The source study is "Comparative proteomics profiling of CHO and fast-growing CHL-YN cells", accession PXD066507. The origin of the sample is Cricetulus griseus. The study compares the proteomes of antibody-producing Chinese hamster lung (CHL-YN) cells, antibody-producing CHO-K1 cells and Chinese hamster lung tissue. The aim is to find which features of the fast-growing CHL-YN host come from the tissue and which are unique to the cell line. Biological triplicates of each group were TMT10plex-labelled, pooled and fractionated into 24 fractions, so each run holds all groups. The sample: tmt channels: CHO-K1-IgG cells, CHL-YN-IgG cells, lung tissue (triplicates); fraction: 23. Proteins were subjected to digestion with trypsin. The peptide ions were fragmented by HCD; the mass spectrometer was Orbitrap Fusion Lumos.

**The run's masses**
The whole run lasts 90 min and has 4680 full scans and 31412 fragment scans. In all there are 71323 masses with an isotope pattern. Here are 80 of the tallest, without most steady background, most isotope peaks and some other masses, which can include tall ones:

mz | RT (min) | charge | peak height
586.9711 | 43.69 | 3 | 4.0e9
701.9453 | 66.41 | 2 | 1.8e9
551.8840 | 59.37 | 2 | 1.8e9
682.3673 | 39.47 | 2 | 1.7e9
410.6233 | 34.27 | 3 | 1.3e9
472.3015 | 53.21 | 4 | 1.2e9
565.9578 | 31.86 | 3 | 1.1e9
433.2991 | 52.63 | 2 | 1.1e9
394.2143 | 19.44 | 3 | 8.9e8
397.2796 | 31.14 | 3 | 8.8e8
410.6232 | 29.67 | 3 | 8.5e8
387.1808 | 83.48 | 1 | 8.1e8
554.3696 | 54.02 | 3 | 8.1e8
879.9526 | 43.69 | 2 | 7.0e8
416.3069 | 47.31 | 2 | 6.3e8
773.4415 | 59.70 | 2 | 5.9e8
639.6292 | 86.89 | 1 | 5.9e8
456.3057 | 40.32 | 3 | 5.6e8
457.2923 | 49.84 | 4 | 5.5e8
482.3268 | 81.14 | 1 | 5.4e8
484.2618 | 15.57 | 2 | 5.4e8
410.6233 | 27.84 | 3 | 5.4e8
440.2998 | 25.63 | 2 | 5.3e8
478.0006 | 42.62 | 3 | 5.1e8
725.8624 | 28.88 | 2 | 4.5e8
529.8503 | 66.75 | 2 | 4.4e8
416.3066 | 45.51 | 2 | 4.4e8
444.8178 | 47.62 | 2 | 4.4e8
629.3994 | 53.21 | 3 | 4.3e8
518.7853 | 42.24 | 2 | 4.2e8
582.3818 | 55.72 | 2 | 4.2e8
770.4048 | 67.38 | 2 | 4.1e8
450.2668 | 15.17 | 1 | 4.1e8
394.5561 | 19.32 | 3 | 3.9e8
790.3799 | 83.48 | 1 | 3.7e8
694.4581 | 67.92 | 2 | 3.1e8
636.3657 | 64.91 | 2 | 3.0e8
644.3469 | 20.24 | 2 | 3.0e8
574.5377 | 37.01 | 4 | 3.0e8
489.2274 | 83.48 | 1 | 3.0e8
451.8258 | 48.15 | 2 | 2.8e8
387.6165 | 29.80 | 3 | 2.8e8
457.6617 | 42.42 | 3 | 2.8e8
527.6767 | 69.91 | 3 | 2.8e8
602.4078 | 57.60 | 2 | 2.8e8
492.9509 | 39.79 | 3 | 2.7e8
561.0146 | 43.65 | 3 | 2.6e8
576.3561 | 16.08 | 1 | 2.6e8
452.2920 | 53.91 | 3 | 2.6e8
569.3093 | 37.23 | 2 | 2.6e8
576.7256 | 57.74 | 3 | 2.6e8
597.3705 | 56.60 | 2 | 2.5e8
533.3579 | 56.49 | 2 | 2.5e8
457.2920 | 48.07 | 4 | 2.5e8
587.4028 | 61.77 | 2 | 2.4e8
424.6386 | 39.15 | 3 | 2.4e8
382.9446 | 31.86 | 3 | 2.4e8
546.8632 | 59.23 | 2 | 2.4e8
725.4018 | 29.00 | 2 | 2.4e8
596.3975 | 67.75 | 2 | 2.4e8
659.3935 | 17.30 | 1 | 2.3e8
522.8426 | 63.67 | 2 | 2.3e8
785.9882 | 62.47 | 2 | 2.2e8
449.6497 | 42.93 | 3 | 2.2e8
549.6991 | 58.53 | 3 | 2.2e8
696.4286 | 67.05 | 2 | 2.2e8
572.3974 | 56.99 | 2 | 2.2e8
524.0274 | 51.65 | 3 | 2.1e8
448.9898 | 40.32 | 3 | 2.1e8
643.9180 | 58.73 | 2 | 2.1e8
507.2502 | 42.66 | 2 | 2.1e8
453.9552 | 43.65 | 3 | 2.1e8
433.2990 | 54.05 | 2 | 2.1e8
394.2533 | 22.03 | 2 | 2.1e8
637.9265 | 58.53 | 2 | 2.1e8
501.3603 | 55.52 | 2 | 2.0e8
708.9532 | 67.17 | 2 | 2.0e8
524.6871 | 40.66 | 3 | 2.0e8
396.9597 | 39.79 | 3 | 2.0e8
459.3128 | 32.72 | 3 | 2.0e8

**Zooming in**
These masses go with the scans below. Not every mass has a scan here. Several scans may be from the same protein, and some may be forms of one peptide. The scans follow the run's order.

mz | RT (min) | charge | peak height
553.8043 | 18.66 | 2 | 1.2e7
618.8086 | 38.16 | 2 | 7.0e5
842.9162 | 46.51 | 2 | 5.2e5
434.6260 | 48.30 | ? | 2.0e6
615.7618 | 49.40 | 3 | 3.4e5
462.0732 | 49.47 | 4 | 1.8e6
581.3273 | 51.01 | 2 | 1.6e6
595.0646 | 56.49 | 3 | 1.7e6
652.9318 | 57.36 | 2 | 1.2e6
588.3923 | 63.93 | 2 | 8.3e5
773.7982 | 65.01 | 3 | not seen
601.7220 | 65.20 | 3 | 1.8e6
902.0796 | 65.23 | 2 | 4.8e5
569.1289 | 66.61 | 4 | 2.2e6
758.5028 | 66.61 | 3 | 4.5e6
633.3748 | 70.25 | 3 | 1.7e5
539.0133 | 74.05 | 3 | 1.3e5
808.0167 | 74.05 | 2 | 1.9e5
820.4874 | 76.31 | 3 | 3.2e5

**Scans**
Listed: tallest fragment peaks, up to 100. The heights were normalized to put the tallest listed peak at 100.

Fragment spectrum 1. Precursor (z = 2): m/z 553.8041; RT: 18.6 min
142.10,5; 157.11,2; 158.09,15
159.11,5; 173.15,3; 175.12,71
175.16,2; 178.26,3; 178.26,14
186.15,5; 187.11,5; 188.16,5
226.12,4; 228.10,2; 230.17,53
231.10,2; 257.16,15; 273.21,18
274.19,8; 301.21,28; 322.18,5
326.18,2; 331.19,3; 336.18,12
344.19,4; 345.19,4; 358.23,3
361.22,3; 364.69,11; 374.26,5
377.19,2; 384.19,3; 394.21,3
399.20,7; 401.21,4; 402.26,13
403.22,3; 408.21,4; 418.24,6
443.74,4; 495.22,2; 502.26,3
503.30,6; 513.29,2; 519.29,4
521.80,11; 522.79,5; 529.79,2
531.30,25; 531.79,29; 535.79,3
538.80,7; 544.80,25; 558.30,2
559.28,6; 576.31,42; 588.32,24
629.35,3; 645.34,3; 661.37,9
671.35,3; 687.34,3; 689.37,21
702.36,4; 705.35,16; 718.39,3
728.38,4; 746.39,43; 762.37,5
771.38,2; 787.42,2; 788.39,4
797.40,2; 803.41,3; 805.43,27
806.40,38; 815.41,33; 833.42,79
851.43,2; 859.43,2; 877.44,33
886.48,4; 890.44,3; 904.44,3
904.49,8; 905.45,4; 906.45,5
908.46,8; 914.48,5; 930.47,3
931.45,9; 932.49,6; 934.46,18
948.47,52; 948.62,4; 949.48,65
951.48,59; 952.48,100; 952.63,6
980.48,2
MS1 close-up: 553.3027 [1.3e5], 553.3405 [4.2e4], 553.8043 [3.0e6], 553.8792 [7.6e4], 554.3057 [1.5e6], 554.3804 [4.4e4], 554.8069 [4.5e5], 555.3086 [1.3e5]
Fragment matches: {"y1-H2O": 157.11, "y1-NH3": 158.09, "internal SV-CO": 159.11, "y1": 175.12, "internal SV": 187.11, "whole tag": 230.17, "internal TE": 231.10, "y2-NH3": 257.16, "a1": 273.21, "y2": 274.19, "b1": 301.21, "y3-NH3": 344.19, "y3": 361.22, "a2": 374.26, "y4-NH3": 401.21, "b2": 402.26, "y4": 418.24, "y5-NH3": 502.26, "a3": 503.30, "b3-H2O": 513.29, "y5": 519.29, "b3": 531.30, "precursor-H2O++": 544.80, "y6-H2O": 558.30, "y6-NH3": 559.28, "y6": 576.31, "b4": 588.32, "a5": 661.37, "b5-H2O": 671.35, "y7-H2O": 687.34, "b5": 689.37, "y7": 705.35, "a6": 718.39, "b6-H2O": 728.38, "b6": 746.39, "y8-H2O": 788.39, "a7": 805.43, "y8": 806.40, "b7-H2O": 815.41, "b7": 833.42, "a8": 904.49, "b8-H2O": 914.48, "b8": 932.49}
Sequences that fit:
- (+229.16)-ATEGTGSVR (99%)
From: E3 UFM1-protein ligase 1 (Ufl1, A0A8C2LM00)

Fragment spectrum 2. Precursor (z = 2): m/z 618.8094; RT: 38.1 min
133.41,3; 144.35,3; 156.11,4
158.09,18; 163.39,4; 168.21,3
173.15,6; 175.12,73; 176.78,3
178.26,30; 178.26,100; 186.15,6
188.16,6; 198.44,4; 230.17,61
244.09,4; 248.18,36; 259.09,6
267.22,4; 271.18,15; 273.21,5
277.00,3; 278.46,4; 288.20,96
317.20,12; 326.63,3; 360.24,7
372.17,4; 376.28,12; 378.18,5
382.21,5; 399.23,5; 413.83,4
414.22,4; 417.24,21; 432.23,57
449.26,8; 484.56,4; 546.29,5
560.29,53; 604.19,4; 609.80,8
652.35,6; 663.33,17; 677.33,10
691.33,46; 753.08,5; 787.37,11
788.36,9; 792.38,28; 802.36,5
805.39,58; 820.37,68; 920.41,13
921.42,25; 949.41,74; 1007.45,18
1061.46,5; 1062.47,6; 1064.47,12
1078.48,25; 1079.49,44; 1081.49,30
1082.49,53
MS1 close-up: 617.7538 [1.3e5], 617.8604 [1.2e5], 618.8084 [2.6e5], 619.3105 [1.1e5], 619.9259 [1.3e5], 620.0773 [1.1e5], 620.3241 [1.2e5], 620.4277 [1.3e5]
Fragment matches: {"y1-NH3": 158.09, "y1": 175.12, "whole tag": 230.17, "internal DQ": 244.09, "internal EE": 259.09, "y2-NH3": 271.18, "y2": 288.20, "b1": 317.20, "internal EEL": 372.17, "y3-H2O": 399.23, "b2-H2O": 414.22, "y3": 417.24, "b2": 432.23, "y4": 546.29, "b3": 560.29, "precursor-H2O++": 609.80, "a4": 663.33, "y5": 677.33, "b4": 691.33, "y6-H2O": 787.37, "y6-NH3": 788.36, "a5": 792.38, "b5-H2O": 802.36, "y6": 805.39, "b5": 820.37, "y7": 920.41, "a6": 921.42, "b6": 949.41}
Sequences that fit:
- (+229.16)-SDQMEELR (99%)
From: Centromere-associated protein E (H671_1g1131, A0A061IRF6)

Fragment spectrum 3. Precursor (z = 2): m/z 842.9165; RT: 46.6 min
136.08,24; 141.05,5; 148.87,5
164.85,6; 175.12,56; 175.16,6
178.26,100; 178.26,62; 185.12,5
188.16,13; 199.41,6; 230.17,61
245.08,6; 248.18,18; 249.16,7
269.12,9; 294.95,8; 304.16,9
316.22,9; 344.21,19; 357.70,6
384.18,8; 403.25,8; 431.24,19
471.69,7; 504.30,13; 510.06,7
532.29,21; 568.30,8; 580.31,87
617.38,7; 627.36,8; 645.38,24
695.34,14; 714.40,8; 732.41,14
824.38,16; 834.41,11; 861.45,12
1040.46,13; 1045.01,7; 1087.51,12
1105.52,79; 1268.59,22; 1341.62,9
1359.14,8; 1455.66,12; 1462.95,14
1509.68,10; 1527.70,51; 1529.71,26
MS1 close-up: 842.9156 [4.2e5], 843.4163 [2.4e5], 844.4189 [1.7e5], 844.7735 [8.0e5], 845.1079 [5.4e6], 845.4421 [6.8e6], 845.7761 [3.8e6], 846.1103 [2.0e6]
Fragment matches: {"immonium Y": 136.08, "y1": 175.12, "whole tag": 230.17, "internal ED": 245.08, "y2": 304.16, "a1": 316.22, "b1": 344.21, "a2": 403.25, "b2": 431.24, "a3": 504.30, "b3": 532.29, "y4": 580.31, "a4": 617.38, "b4-H2O": 627.36, "b4": 645.38, "y5": 695.34, "b5-H2O": 714.40, "b5": 732.41, "y6": 824.38, "precursor-NH3++": 834.41, "b6": 861.45, "y8": 1040.46, "b8-H2O": 1087.51, "b8": 1105.52, "b9": 1268.59, "y11": 1341.62}
Sequences that fit:
- (+229.16)-NSTLSEEDYIER (99%)
From: BCL2/adenovirus E1B 19 kDa protein-interacting protein 3 isoform X2 (Bnip3, A0A8C2MVZ3)

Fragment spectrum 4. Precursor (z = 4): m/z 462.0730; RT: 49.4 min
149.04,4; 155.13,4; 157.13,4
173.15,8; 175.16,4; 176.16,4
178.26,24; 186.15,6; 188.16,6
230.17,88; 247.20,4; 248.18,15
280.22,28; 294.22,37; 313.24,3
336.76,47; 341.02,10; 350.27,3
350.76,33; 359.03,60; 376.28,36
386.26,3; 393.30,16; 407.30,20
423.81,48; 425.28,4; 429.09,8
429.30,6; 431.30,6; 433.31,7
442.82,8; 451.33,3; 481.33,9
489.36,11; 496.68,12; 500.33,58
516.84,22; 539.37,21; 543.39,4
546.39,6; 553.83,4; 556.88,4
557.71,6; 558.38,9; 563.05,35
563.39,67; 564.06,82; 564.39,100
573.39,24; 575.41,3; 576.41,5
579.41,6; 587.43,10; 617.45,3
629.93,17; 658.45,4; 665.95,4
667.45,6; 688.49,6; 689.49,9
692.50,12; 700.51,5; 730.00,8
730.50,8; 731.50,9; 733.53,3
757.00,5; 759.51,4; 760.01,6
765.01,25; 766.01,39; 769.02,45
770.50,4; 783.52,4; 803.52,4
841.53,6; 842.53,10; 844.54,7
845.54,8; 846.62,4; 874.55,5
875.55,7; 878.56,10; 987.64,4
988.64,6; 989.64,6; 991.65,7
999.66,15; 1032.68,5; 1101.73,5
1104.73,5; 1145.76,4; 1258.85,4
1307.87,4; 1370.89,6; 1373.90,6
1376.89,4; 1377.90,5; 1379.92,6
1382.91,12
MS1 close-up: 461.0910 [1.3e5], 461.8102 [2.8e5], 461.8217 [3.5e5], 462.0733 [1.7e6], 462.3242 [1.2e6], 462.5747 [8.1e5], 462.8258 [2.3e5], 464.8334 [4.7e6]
Fragment matches: {"whole tag": 230.17, "b1++": 294.22, "b2++": 350.76, "y1": 376.28, "b3++": 407.30, "y3++": 423.81, "b4++": 442.82, "y4++": 481.33, "b5++": 500.33, "y5++": 516.84, "b6++": 556.88, "y6++": 573.39, "b1": 587.43, "y7++": 629.93, "b2": 700.51, "y2": 733.53, "y3": 846.62, "b5": 999.66, "y5": 1032.68, "y6": 1145.76, "y7": 1258.85}
Sequences that fit:
- (+229.16)-K(+229.16)IIADIK(+229.16)K(+229.16) (99%)
From: Charged multivesicular body protein 2A (LOC100767596, A0A061HUG5)

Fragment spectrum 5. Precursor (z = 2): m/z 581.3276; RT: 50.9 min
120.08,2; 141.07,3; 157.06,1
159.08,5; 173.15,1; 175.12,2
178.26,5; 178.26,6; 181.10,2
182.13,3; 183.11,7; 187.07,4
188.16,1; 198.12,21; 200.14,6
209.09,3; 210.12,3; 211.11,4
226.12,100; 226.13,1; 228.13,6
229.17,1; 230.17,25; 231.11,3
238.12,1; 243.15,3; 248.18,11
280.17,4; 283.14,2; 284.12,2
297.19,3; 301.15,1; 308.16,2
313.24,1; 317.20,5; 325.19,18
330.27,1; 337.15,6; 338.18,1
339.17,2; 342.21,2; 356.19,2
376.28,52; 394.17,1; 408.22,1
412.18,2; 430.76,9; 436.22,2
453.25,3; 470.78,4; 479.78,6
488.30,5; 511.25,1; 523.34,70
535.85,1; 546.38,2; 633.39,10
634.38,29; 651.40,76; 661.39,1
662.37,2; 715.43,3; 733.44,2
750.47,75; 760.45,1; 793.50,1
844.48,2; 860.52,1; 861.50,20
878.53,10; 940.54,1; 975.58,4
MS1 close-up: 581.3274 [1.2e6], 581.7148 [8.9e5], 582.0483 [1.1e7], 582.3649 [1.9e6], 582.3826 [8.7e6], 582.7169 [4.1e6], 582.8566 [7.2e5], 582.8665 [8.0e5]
Fragment matches: nothing assigned
Sequences that fit: unknown

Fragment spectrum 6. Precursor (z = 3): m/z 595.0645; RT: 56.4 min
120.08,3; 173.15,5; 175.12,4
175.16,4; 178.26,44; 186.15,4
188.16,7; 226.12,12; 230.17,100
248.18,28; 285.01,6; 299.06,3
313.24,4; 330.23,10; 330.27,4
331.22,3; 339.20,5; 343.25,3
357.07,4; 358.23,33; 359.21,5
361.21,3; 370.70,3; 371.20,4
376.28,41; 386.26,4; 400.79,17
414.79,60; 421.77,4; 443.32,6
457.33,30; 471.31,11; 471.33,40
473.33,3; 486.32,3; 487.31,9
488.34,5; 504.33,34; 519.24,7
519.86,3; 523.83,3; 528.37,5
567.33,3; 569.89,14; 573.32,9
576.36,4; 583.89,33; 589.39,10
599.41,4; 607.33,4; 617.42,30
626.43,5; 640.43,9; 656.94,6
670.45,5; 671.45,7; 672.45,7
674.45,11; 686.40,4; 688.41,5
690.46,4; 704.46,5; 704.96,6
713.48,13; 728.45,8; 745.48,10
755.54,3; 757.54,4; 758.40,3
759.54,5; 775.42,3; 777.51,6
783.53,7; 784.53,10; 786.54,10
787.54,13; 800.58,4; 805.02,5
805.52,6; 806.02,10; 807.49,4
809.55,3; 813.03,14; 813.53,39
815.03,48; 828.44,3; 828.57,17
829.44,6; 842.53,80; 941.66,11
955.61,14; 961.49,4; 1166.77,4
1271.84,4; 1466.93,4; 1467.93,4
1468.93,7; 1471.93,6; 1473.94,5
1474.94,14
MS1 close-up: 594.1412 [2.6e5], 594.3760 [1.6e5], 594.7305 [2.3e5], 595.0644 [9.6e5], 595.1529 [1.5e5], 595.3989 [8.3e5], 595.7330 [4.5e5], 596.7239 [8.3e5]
Fragment matches: {"internal PQ": 226.12, "whole tag": 230.17, "a1": 330.23, "internal LPQ": 339.20, "b1": 358.23, "y1": 376.28, "b3++": 414.79, "y5++": 421.77, "a2": 443.32, "b2": 471.31, "b4++": 471.33, "y2-H2O": 486.32, "y2-NH3": 487.31, "y2": 504.33, "b5++": 519.86, "b6++": 583.89, "precursor-NH3+++": 589.39, "y3-H2O": 599.41, "y3": 617.42, "b7++": 640.43, "y7++": 656.94, "b8++": 704.46, "b8++ M+1": 704.96, "y8++": 713.48, "y4-NH3": 728.45, "y4": 745.48, "a3": 800.58, "b3": 828.57, "y5": 842.53, "b4": 941.66, "y6": 955.61, "b6": 1166.77}
Sequences that fit:
- (+229.16)-QLK(+229.16)LPQIQK(+229.16) (99%)
From: Charged multivesicular body protein 2A (LOC100767596, A0A061HUG5)

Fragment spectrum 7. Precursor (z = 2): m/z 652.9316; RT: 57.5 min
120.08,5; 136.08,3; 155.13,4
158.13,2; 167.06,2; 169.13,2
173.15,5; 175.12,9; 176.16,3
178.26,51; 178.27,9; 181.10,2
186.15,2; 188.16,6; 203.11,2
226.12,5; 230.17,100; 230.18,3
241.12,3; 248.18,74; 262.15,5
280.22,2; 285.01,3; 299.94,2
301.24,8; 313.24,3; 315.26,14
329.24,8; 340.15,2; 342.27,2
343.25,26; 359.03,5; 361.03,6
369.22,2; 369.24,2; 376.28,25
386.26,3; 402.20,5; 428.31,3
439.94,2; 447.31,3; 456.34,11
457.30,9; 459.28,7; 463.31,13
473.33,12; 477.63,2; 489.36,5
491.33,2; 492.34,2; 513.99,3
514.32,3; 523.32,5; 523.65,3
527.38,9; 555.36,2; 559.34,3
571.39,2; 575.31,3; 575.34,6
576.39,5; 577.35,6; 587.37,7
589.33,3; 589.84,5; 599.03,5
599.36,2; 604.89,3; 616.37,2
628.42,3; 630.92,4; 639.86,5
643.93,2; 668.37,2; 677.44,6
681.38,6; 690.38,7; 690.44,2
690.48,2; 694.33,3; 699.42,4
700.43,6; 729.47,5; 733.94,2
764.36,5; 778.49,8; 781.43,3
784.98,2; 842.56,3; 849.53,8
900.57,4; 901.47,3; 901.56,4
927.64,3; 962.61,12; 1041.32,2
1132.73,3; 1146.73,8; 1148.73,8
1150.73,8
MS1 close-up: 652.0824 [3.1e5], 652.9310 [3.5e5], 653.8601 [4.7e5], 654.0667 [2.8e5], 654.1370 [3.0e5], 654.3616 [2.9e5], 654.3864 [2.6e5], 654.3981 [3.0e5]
Fragment matches: {"whole tag": 230.17, "a1": 315.26, "b1": 343.25, "y1": 376.28, "b2": 456.34, "y2": 463.31, "b3": 527.38, "y3": 576.39, "b4": 628.42, "precursor-H2O++": 643.93, "y4": 677.44, "b5": 729.47, "y5": 778.49, "b6": 842.56, "y6": 849.53, "y7": 962.61}
Sequences that fit:
- (+229.16)-IIATTLSK(+229.16) (99%)
From: mitogen-activated protein kinase kinase kinase (Map3k5, A0A8C2LRT3)

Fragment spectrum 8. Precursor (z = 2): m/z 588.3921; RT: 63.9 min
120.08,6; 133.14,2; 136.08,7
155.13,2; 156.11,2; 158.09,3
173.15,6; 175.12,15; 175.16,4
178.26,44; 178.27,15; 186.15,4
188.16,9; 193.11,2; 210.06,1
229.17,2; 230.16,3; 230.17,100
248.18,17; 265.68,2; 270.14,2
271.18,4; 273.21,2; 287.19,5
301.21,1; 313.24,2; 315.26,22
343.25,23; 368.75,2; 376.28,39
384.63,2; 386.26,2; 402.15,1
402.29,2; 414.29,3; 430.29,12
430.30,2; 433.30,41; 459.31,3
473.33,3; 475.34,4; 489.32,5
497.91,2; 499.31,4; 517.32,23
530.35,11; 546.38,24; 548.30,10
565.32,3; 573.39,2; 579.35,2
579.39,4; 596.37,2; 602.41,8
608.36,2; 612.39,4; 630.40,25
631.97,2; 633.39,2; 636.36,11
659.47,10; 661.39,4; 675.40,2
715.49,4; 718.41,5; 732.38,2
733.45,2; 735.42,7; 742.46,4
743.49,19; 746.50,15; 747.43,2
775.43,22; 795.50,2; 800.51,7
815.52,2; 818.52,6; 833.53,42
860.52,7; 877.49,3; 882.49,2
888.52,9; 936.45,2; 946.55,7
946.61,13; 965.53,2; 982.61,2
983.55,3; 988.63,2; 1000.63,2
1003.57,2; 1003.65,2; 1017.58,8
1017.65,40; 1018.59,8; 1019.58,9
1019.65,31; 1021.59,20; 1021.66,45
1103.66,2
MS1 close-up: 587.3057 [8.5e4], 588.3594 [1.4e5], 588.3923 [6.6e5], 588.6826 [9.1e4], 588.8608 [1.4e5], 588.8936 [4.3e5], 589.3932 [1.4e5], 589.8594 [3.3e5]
Fragment matches: {"whole tag": 230.17, "a1": 315.26, "b1": 343.25, "y1": 376.28, "a2": 402.29, "b2": 430.29, "y2": 433.30, "a3": 489.32, "b3-H2O": 499.31, "b3": 517.32, "y3": 546.38, "precursor-H2O++": 579.39, "a4": 602.41, "b4-H2O": 612.39, "b4": 630.40, "y4": 659.47, "a5": 715.49, "b5": 743.49, "y5": 746.50, "b6": 800.51, "y6-H2O": 815.52, "y6": 833.53}
Sequences that fit:
- (+229.16)-LSSLLGK(+229.16) (55%)
- (+229.16)-LSSILGK(+229.16) (20%)
- (+229.16)-ISSIIGK(+229.16) (20%)
I/L variants: identical fragment masses.
From: mitogen-activated protein kinase kinase kinase (Map3k5, A0A8C2LRT3)

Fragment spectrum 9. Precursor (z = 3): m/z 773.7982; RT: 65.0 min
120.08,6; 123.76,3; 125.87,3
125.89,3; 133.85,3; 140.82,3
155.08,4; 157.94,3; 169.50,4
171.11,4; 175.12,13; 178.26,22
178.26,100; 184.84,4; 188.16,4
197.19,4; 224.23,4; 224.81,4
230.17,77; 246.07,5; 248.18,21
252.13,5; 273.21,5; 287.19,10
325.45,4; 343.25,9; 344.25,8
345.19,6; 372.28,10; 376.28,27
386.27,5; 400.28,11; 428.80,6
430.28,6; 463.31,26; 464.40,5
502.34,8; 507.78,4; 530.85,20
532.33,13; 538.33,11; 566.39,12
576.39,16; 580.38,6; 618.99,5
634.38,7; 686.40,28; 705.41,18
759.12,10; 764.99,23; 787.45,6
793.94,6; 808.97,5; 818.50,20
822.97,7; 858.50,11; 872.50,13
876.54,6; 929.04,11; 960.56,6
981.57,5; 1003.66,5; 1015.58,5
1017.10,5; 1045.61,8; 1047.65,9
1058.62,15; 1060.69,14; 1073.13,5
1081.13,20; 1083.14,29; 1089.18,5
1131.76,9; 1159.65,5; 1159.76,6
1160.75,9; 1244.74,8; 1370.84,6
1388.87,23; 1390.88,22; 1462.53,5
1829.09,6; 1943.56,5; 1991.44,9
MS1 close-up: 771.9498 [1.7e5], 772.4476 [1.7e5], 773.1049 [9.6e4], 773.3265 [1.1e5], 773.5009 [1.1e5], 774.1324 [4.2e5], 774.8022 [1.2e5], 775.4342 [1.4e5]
Fragment matches: {"immonium F": 120.08, "whole tag": 230.17, "b1": 287.19, "a2": 372.28, "y1": 376.28, "b2": 400.28, "y2": 463.31, "b8++": 538.33, "y3": 576.39, "b4": 634.38, "b5": 705.41, "b6": 818.50, "b14++": 822.97, "b15++": 872.50, "y6": 876.54, "b16++": 929.04, "y16++": 960.56, "y17++": 1017.10, "b8-NH3": 1058.62, "y10": 1244.74}
Sequences that fit:
- (+229.16)-GLFSAITRPTAVNSVISK(+229.16) (99%)
From: E3 UFM1-protein ligase 1 (Ufl1, A0A8C2LM00)

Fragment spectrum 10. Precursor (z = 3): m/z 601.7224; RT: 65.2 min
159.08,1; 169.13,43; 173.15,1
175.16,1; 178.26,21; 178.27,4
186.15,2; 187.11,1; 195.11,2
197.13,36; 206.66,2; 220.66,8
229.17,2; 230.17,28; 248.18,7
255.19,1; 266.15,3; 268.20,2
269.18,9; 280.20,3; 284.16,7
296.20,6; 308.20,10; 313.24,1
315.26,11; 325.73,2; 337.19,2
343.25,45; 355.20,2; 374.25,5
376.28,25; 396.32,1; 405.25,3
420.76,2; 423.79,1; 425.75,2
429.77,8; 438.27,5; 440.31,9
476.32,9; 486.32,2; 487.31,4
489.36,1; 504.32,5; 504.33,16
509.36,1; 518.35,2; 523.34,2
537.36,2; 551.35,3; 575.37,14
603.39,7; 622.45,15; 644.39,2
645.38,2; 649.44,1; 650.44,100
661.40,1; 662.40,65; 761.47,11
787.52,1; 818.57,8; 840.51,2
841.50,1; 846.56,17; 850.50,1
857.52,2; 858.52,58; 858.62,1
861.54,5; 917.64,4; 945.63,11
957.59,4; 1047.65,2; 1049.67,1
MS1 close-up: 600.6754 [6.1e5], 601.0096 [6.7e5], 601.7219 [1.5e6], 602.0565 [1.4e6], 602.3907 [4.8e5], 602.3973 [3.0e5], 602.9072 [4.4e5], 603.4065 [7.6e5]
Fragment matches: {"internal SA": 159.08, "internal PV-CO": 169.13, "internal VS": 187.11, "internal PP": 195.11, "internal PV": 197.13, "whole tag": 230.17, "internal PVS-H2O": 266.15, "internal PVS": 284.16, "internal PVV": 296.20, "internal PPI": 308.20, "a1": 315.26, "b1": 343.25, "internal PVSA": 355.20, "y1": 376.28, "internal PPIP": 405.25, "y6-H2O++": 420.76, "y6++": 429.77, "b2": 440.31, "y2-H2O": 486.32, "y2-NH3": 487.31, "internal PPIPV": 504.32, "y2": 504.33, "a3": 509.36, "b3": 537.36, "y3": 575.37, "internal PPIPVV": 603.39, "a4": 622.45, "y4-H2O": 644.39, "y4-NH3": 645.38, "b4": 650.44, "y4": 662.40, "y5": 761.47, "a6": 818.57, "y6-H2O": 840.51, "y6-NH3": 841.50, "b6": 846.56, "y6": 858.52, "a7": 917.64, "b7": 945.63, "y7": 957.59}
Sequences that fit:
- (+229.16)-LPPIPVVPVSAQK(+229.16) (99%)
From: Mitochondrial import receptor subunit TOM34 (Tomm34, A0A3L7HDR5)

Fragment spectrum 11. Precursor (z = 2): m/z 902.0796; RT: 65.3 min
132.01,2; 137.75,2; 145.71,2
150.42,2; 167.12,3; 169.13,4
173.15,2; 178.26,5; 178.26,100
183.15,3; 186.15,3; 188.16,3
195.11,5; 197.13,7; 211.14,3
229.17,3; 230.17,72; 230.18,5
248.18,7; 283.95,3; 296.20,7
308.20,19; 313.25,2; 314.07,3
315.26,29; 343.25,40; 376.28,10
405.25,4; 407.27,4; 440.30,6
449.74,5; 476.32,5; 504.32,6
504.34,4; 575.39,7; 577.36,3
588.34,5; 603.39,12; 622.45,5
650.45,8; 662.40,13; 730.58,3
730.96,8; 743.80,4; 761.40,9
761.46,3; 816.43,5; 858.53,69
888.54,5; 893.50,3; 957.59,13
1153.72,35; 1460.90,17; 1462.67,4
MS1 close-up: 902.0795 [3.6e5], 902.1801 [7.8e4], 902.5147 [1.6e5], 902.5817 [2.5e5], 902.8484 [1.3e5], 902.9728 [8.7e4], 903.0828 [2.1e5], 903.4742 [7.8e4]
The same neutral mass as scan 10, in a different charge state and at about the same time. The peaks in common include that scan's b1, b2, b4, y1, y2, y4, y6 and y7.
Fragment matches: {"internal PP-CO": 167.12, "internal PV-CO": 169.13, "internal PI-CO": 183.15, "internal PP": 195.11, "internal PV": 197.13, "internal PI": 211.14, "whole tag": 230.17, "internal PVV": 296.20, "internal PPI": 308.20, "a1": 315.26, "b1": 343.25, "y1": 376.28, "internal PPIP": 405.25, "internal PIPV": 407.27, "b2": 440.30, "internal PPIPV": 504.32, "y2": 504.34, "y9++": 577.36, "internal PPIPVV": 603.39, "a4": 622.45, "b4": 650.45, "y4": 662.40, "y12++": 730.96, "y6": 858.53, "y7": 957.59, "y9": 1153.72, "y12": 1460.90}
Sequences that fit:
- (+229.16)-LPPIPVVPVSAQK(+229.16) (99%)
From: Mitochondrial import receptor subunit TOM34 (Tomm34, A0A3L7HDR5)

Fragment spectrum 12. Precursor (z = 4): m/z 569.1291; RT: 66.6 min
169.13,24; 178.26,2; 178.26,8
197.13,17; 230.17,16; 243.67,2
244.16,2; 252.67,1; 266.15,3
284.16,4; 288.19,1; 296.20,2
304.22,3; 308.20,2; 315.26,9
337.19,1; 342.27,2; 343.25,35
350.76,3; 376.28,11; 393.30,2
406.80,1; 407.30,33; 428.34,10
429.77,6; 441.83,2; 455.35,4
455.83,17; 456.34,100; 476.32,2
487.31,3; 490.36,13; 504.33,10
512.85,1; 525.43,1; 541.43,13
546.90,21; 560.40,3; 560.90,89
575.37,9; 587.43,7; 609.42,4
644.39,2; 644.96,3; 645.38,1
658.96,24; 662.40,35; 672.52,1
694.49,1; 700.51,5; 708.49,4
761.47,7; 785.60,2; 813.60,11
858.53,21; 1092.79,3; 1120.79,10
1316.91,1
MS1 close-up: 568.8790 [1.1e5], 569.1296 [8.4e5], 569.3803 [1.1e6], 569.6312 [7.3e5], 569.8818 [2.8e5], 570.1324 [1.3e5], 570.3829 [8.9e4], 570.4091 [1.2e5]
Against scan 10, this peptide measures about 470.34 Da heavier. Shared peaks include that scan's b1, y1, y2, y3, y4, y5, y6 and y6++. Shifted by that mass: that scan's b4 to 1120.79 (b6 here), b6 to 1316.91 (b8 here).
Fragment matches: {"internal PV-CO": 169.13, "internal PV": 197.13, "whole tag": 230.17, "y2-NH3++": 244.16, "y2++": 252.67, "internal PVS-H2O": 266.15, "internal PVS": 284.16, "y3++": 288.19, "internal PVV": 296.20, "internal LPP": 308.20, "a1": 315.26, "b1": 343.25, "b2++": 350.76, "y1": 376.28, "b3++": 407.30, "y6++": 429.77, "b4++": 455.83, "y2-NH3": 487.31, "y2": 504.33, "b6++": 560.90, "y3": 575.37, "b7++": 609.42, "y4-H2O": 644.39, "y4-NH3": 645.38, "b8++": 658.96, "y4": 662.40, "a2": 672.52, "b2": 700.51, "b9++": 708.49, "y5": 761.47, "a3": 785.60, "b3": 813.60, "y6": 858.53, "a6": 1092.79, "b6": 1120.79, "b8": 1316.91}
Sequences that fit:
- (+229.16)-LK(+229.16)LPPIPVVPVSAQK(+229.16) (99%)
From: Mitochondrial import receptor subunit TOM34 (Tomm34, A0A3L7HDR5)

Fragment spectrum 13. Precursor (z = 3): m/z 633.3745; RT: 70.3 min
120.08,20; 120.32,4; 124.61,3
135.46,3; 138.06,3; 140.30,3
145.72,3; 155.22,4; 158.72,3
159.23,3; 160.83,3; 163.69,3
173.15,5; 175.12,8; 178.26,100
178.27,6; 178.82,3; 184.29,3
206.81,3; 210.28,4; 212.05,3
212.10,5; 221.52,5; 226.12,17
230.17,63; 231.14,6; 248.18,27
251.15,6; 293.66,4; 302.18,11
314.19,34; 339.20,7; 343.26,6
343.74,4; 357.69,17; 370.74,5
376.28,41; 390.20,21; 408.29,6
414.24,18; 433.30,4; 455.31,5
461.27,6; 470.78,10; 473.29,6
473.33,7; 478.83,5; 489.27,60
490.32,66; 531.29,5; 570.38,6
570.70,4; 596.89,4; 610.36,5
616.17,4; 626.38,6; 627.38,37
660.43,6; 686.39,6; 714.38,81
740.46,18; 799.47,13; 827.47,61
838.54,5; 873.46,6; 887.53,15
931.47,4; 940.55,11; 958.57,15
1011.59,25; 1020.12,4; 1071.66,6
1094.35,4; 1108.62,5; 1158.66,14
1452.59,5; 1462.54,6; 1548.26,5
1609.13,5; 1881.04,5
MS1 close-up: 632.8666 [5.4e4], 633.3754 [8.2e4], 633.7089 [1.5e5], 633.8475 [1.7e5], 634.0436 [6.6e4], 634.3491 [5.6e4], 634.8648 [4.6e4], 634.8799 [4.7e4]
Fragment matches: {"immonium F": 120.08, "internal PQ": 226.12, "whole tag": 230.17, "internal LH": 251.15, "y3++": 314.19, "internal PQI": 339.20, "y4++": 370.74, "y1": 376.28, "b1": 390.20, "a2": 461.27, "y2-NH3": 473.29, "b2": 489.27, "y2": 490.32, "y3-NH3": 610.36, "y3": 627.38, "a4": 686.39, "b4": 714.38, "y4": 740.46, "a5": 799.47, "b5": 827.47, "y5": 887.53, "b6": 940.55, "y6": 958.57, "b7": 1011.59, "y7": 1071.66, "b8": 1158.66}
Sequences that fit:
- (+229.16)-C(+57.02)VPQIIAFLHNK(+229.16) (99%)
From: E3 UFM1-protein ligase 1 (Ufl1, A0A8C2LM00)

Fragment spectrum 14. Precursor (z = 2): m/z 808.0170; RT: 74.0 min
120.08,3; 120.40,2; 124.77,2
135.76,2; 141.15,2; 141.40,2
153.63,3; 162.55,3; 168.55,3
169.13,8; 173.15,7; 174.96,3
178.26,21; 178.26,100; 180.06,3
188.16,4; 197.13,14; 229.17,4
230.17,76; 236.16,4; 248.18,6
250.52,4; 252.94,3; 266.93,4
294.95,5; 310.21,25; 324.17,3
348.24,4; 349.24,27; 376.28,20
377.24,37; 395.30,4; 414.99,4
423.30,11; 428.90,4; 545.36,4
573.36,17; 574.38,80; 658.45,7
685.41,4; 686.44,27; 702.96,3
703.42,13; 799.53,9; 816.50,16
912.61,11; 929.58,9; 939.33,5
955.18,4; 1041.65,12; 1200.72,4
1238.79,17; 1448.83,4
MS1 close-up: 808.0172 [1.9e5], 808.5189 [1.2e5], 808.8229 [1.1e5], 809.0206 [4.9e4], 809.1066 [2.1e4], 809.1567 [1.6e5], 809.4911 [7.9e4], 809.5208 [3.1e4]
Fragment matches: {"immonium F": 120.08, "internal PV-CO": 169.13, "internal PV": 197.13, "whole tag": 230.17, "internal PVL": 310.21, "a1": 349.24, "y1": 376.28, "b1": 377.24, "internal PVLI": 423.30, "a3": 545.36, "b3": 573.36, "y3": 574.38, "a4": 658.45, "y4-H2O": 685.41, "b4": 686.44, "y4": 703.42, "b5": 799.53, "y5": 816.50, "b6": 912.61, "y6": 929.58, "b7": 1041.65, "y9": 1238.79}
Sequences that fit:
- (+229.16)-FPVLILEPTK(+229.16) (99%)
From: mitogen-activated protein kinase kinase kinase (Map3k5, A0A8C2LRT3)

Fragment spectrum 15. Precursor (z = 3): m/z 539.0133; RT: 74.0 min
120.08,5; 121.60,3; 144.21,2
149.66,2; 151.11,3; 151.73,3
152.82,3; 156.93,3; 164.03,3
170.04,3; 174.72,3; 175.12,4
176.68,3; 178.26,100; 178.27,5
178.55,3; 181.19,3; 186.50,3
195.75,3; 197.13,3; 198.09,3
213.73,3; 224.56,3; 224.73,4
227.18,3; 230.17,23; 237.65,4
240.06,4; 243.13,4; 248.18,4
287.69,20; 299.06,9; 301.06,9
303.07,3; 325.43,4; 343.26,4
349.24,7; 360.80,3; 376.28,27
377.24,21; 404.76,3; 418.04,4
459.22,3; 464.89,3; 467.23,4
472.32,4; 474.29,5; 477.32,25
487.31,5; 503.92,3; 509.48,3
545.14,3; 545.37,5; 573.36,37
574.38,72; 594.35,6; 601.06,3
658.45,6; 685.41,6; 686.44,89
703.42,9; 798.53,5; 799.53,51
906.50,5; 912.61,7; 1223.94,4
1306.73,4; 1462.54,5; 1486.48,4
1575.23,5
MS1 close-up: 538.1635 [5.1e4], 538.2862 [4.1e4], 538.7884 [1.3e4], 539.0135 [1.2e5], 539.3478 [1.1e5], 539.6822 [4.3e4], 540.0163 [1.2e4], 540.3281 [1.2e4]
Same neutral mass as scan 14, in a different charge state and at about the same time. The peaks in common include that scan's b1, b3, b4, b5, b6, y1, y3 and y4.
Fragment matches: {"immonium F": 120.08, "internal PV": 197.13, "internal LI": 227.18, "whole tag": 230.17, "internal LE": 243.13, "y3++": 287.69, "a1": 349.24, "y1": 376.28, "b1": 377.24, "b2": 474.29, "y2": 477.32, "a3": 545.37, "b3": 573.36, "y3": 574.38, "a4": 658.45, "y4-H2O": 685.41, "b4": 686.44, "y4": 703.42, "b5": 799.53, "b6": 912.61}
Sequences that fit:
- (+229.16)-FPVLILEPTK(+229.16) (99%)
From: mitogen-activated protein kinase kinase kinase (Map3k5, A0A8C2LRT3)

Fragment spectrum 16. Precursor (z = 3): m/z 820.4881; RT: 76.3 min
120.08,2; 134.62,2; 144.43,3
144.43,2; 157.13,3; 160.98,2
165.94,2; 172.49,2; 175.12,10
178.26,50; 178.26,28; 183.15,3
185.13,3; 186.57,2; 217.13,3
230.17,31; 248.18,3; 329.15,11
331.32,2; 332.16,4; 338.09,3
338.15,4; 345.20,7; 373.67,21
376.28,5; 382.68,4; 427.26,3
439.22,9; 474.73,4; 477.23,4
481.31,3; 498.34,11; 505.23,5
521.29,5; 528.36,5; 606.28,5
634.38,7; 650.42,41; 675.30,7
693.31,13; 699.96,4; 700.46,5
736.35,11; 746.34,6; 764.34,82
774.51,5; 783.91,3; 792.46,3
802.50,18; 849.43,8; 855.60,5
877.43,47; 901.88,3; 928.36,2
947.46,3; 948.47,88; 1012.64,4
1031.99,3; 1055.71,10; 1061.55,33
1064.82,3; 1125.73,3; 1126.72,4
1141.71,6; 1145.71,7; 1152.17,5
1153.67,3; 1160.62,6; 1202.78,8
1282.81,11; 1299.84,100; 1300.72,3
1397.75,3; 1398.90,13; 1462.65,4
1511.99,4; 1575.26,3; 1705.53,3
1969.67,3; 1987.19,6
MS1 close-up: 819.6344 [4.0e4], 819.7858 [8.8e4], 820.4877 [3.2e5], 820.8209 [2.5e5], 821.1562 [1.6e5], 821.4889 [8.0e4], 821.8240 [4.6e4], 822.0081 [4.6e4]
Fragment matches: {"immonium F": 120.08, "internal AL-CO": 157.13, "y1": 175.12, "internal AL": 185.13, "whole tag": 230.17, "internal PFS": 332.16, "b1": 345.20, "a2": 477.23, "y4-NH3": 481.31, "y4": 498.34, "b2": 505.23, "y7++": 528.36, "b3": 606.28, "y9++": 650.42, "b4-H2O": 675.30, "b4": 693.31, "y10++": 699.96, "y10++ M+1": 700.46, "a5": 736.35, "b5-H2O": 746.34, "b5": 764.34, "internal PFSIK(+229.16)": 802.50, "a6": 849.43, "y5": 855.60, "b6": 877.43, "b7": 948.47, "y7": 1055.71, "b8": 1061.55, "b9": 1160.62, "y8": 1202.78, "y9-NH3": 1282.81, "y9": 1299.84, "y10": 1398.90, "y11": 1511.99}
Sequences that fit:
- (+229.16)-DC(+57.02)TSALALVPFSIK(+229.16)PLLR (99%)
From: Mitochondrial import receptor subunit TOM34 (Tomm34, A0A3L7HDR5)

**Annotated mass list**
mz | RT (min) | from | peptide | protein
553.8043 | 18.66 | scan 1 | (+229.16)-ATEGTGSVR | Ufl1
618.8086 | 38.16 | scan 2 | (+229.16)-SDQMEELR | Centromere-associated protein E (A0A061IRF6)
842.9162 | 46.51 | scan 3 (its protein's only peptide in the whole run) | (+229.16)-NSTLSEEDYIER | Bnip3 (rests on one peptide)
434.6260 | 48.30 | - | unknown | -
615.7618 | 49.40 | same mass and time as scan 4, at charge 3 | (+229.16)-K(+229.16)IIADIK(+229.16)K(+229.16) | Charged multivesicular body protein 2A (A0A061HUG5)
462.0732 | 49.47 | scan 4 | (+229.16)-K(+229.16)IIADIK(+229.16)K(+229.16) | Charged multivesicular body protein 2A (A0A061HUG5)
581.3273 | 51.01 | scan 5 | unknown | -
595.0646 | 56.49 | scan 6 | (+229.16)-QLK(+229.16)LPQIQK(+229.16) | Charged multivesicular body protein 2A (A0A061HUG5)
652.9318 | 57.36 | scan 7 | (+229.16)-IIATTLSK(+229.16) | Map3k5
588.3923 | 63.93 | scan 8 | (+229.16)-LSSLLGK(+229.16) (I or L uncertain) | Map3k5
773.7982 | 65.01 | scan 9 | (+229.16)-GLFSAITRPTAVNSVISK(+229.16) | Ufl1
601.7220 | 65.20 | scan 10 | (+229.16)-LPPIPVVPVSAQK(+229.16) | Tomm34
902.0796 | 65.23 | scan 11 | (+229.16)-LPPIPVVPVSAQK(+229.16) | Tomm34
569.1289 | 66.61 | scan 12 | (+229.16)-LK(+229.16)LPPIPVVPVSAQK(+229.16) | Tomm34
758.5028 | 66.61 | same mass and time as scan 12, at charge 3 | (+229.16)-LK(+229.16)LPPIPVVPVSAQK(+229.16) | Tomm34
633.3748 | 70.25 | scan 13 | (+229.16)-C(+57.02)VPQIIAFLHNK(+229.16) | Ufl1
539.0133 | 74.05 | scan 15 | (+229.16)-FPVLILEPTK(+229.16) | Map3k5
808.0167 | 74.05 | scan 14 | (+229.16)-FPVLILEPTK(+229.16) | Map3k5
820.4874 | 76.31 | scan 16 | (+229.16)-DC(+57.02)TSALALVPFSIK(+229.16)PLLR | Tomm34

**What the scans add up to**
- Scans 1, 9 and 13: 3 peptides of E3 UFM1-protein ligase 1 (Ufl1, A0A8C2LM00). These scans cover residues 192-209, 425-433 and 707-718 of its 793 residues.
- Scans 4 and 6: 2 peptides of Charged multivesicular body protein 2A (LOC100767596, A0A061HUG5). These scans cover residues 42-49 and 116-124 of its 222 residues.
- Scans 7, 8, 14 and 15: 3 peptides of mitogen-activated protein kinase kinase kinase (Map3k5, A0A8C2LRT3). These scans cover residues 463-469, 563-572 and 1109-1116 of its 1379 residues.
- Scans 10, 11, 12 and 16: 3 peptides of Mitochondrial import receptor subunit TOM34 (Tomm34, A0A3L7HDR5). These scans cover residues 73-90 and 142-156 of its 307 residues.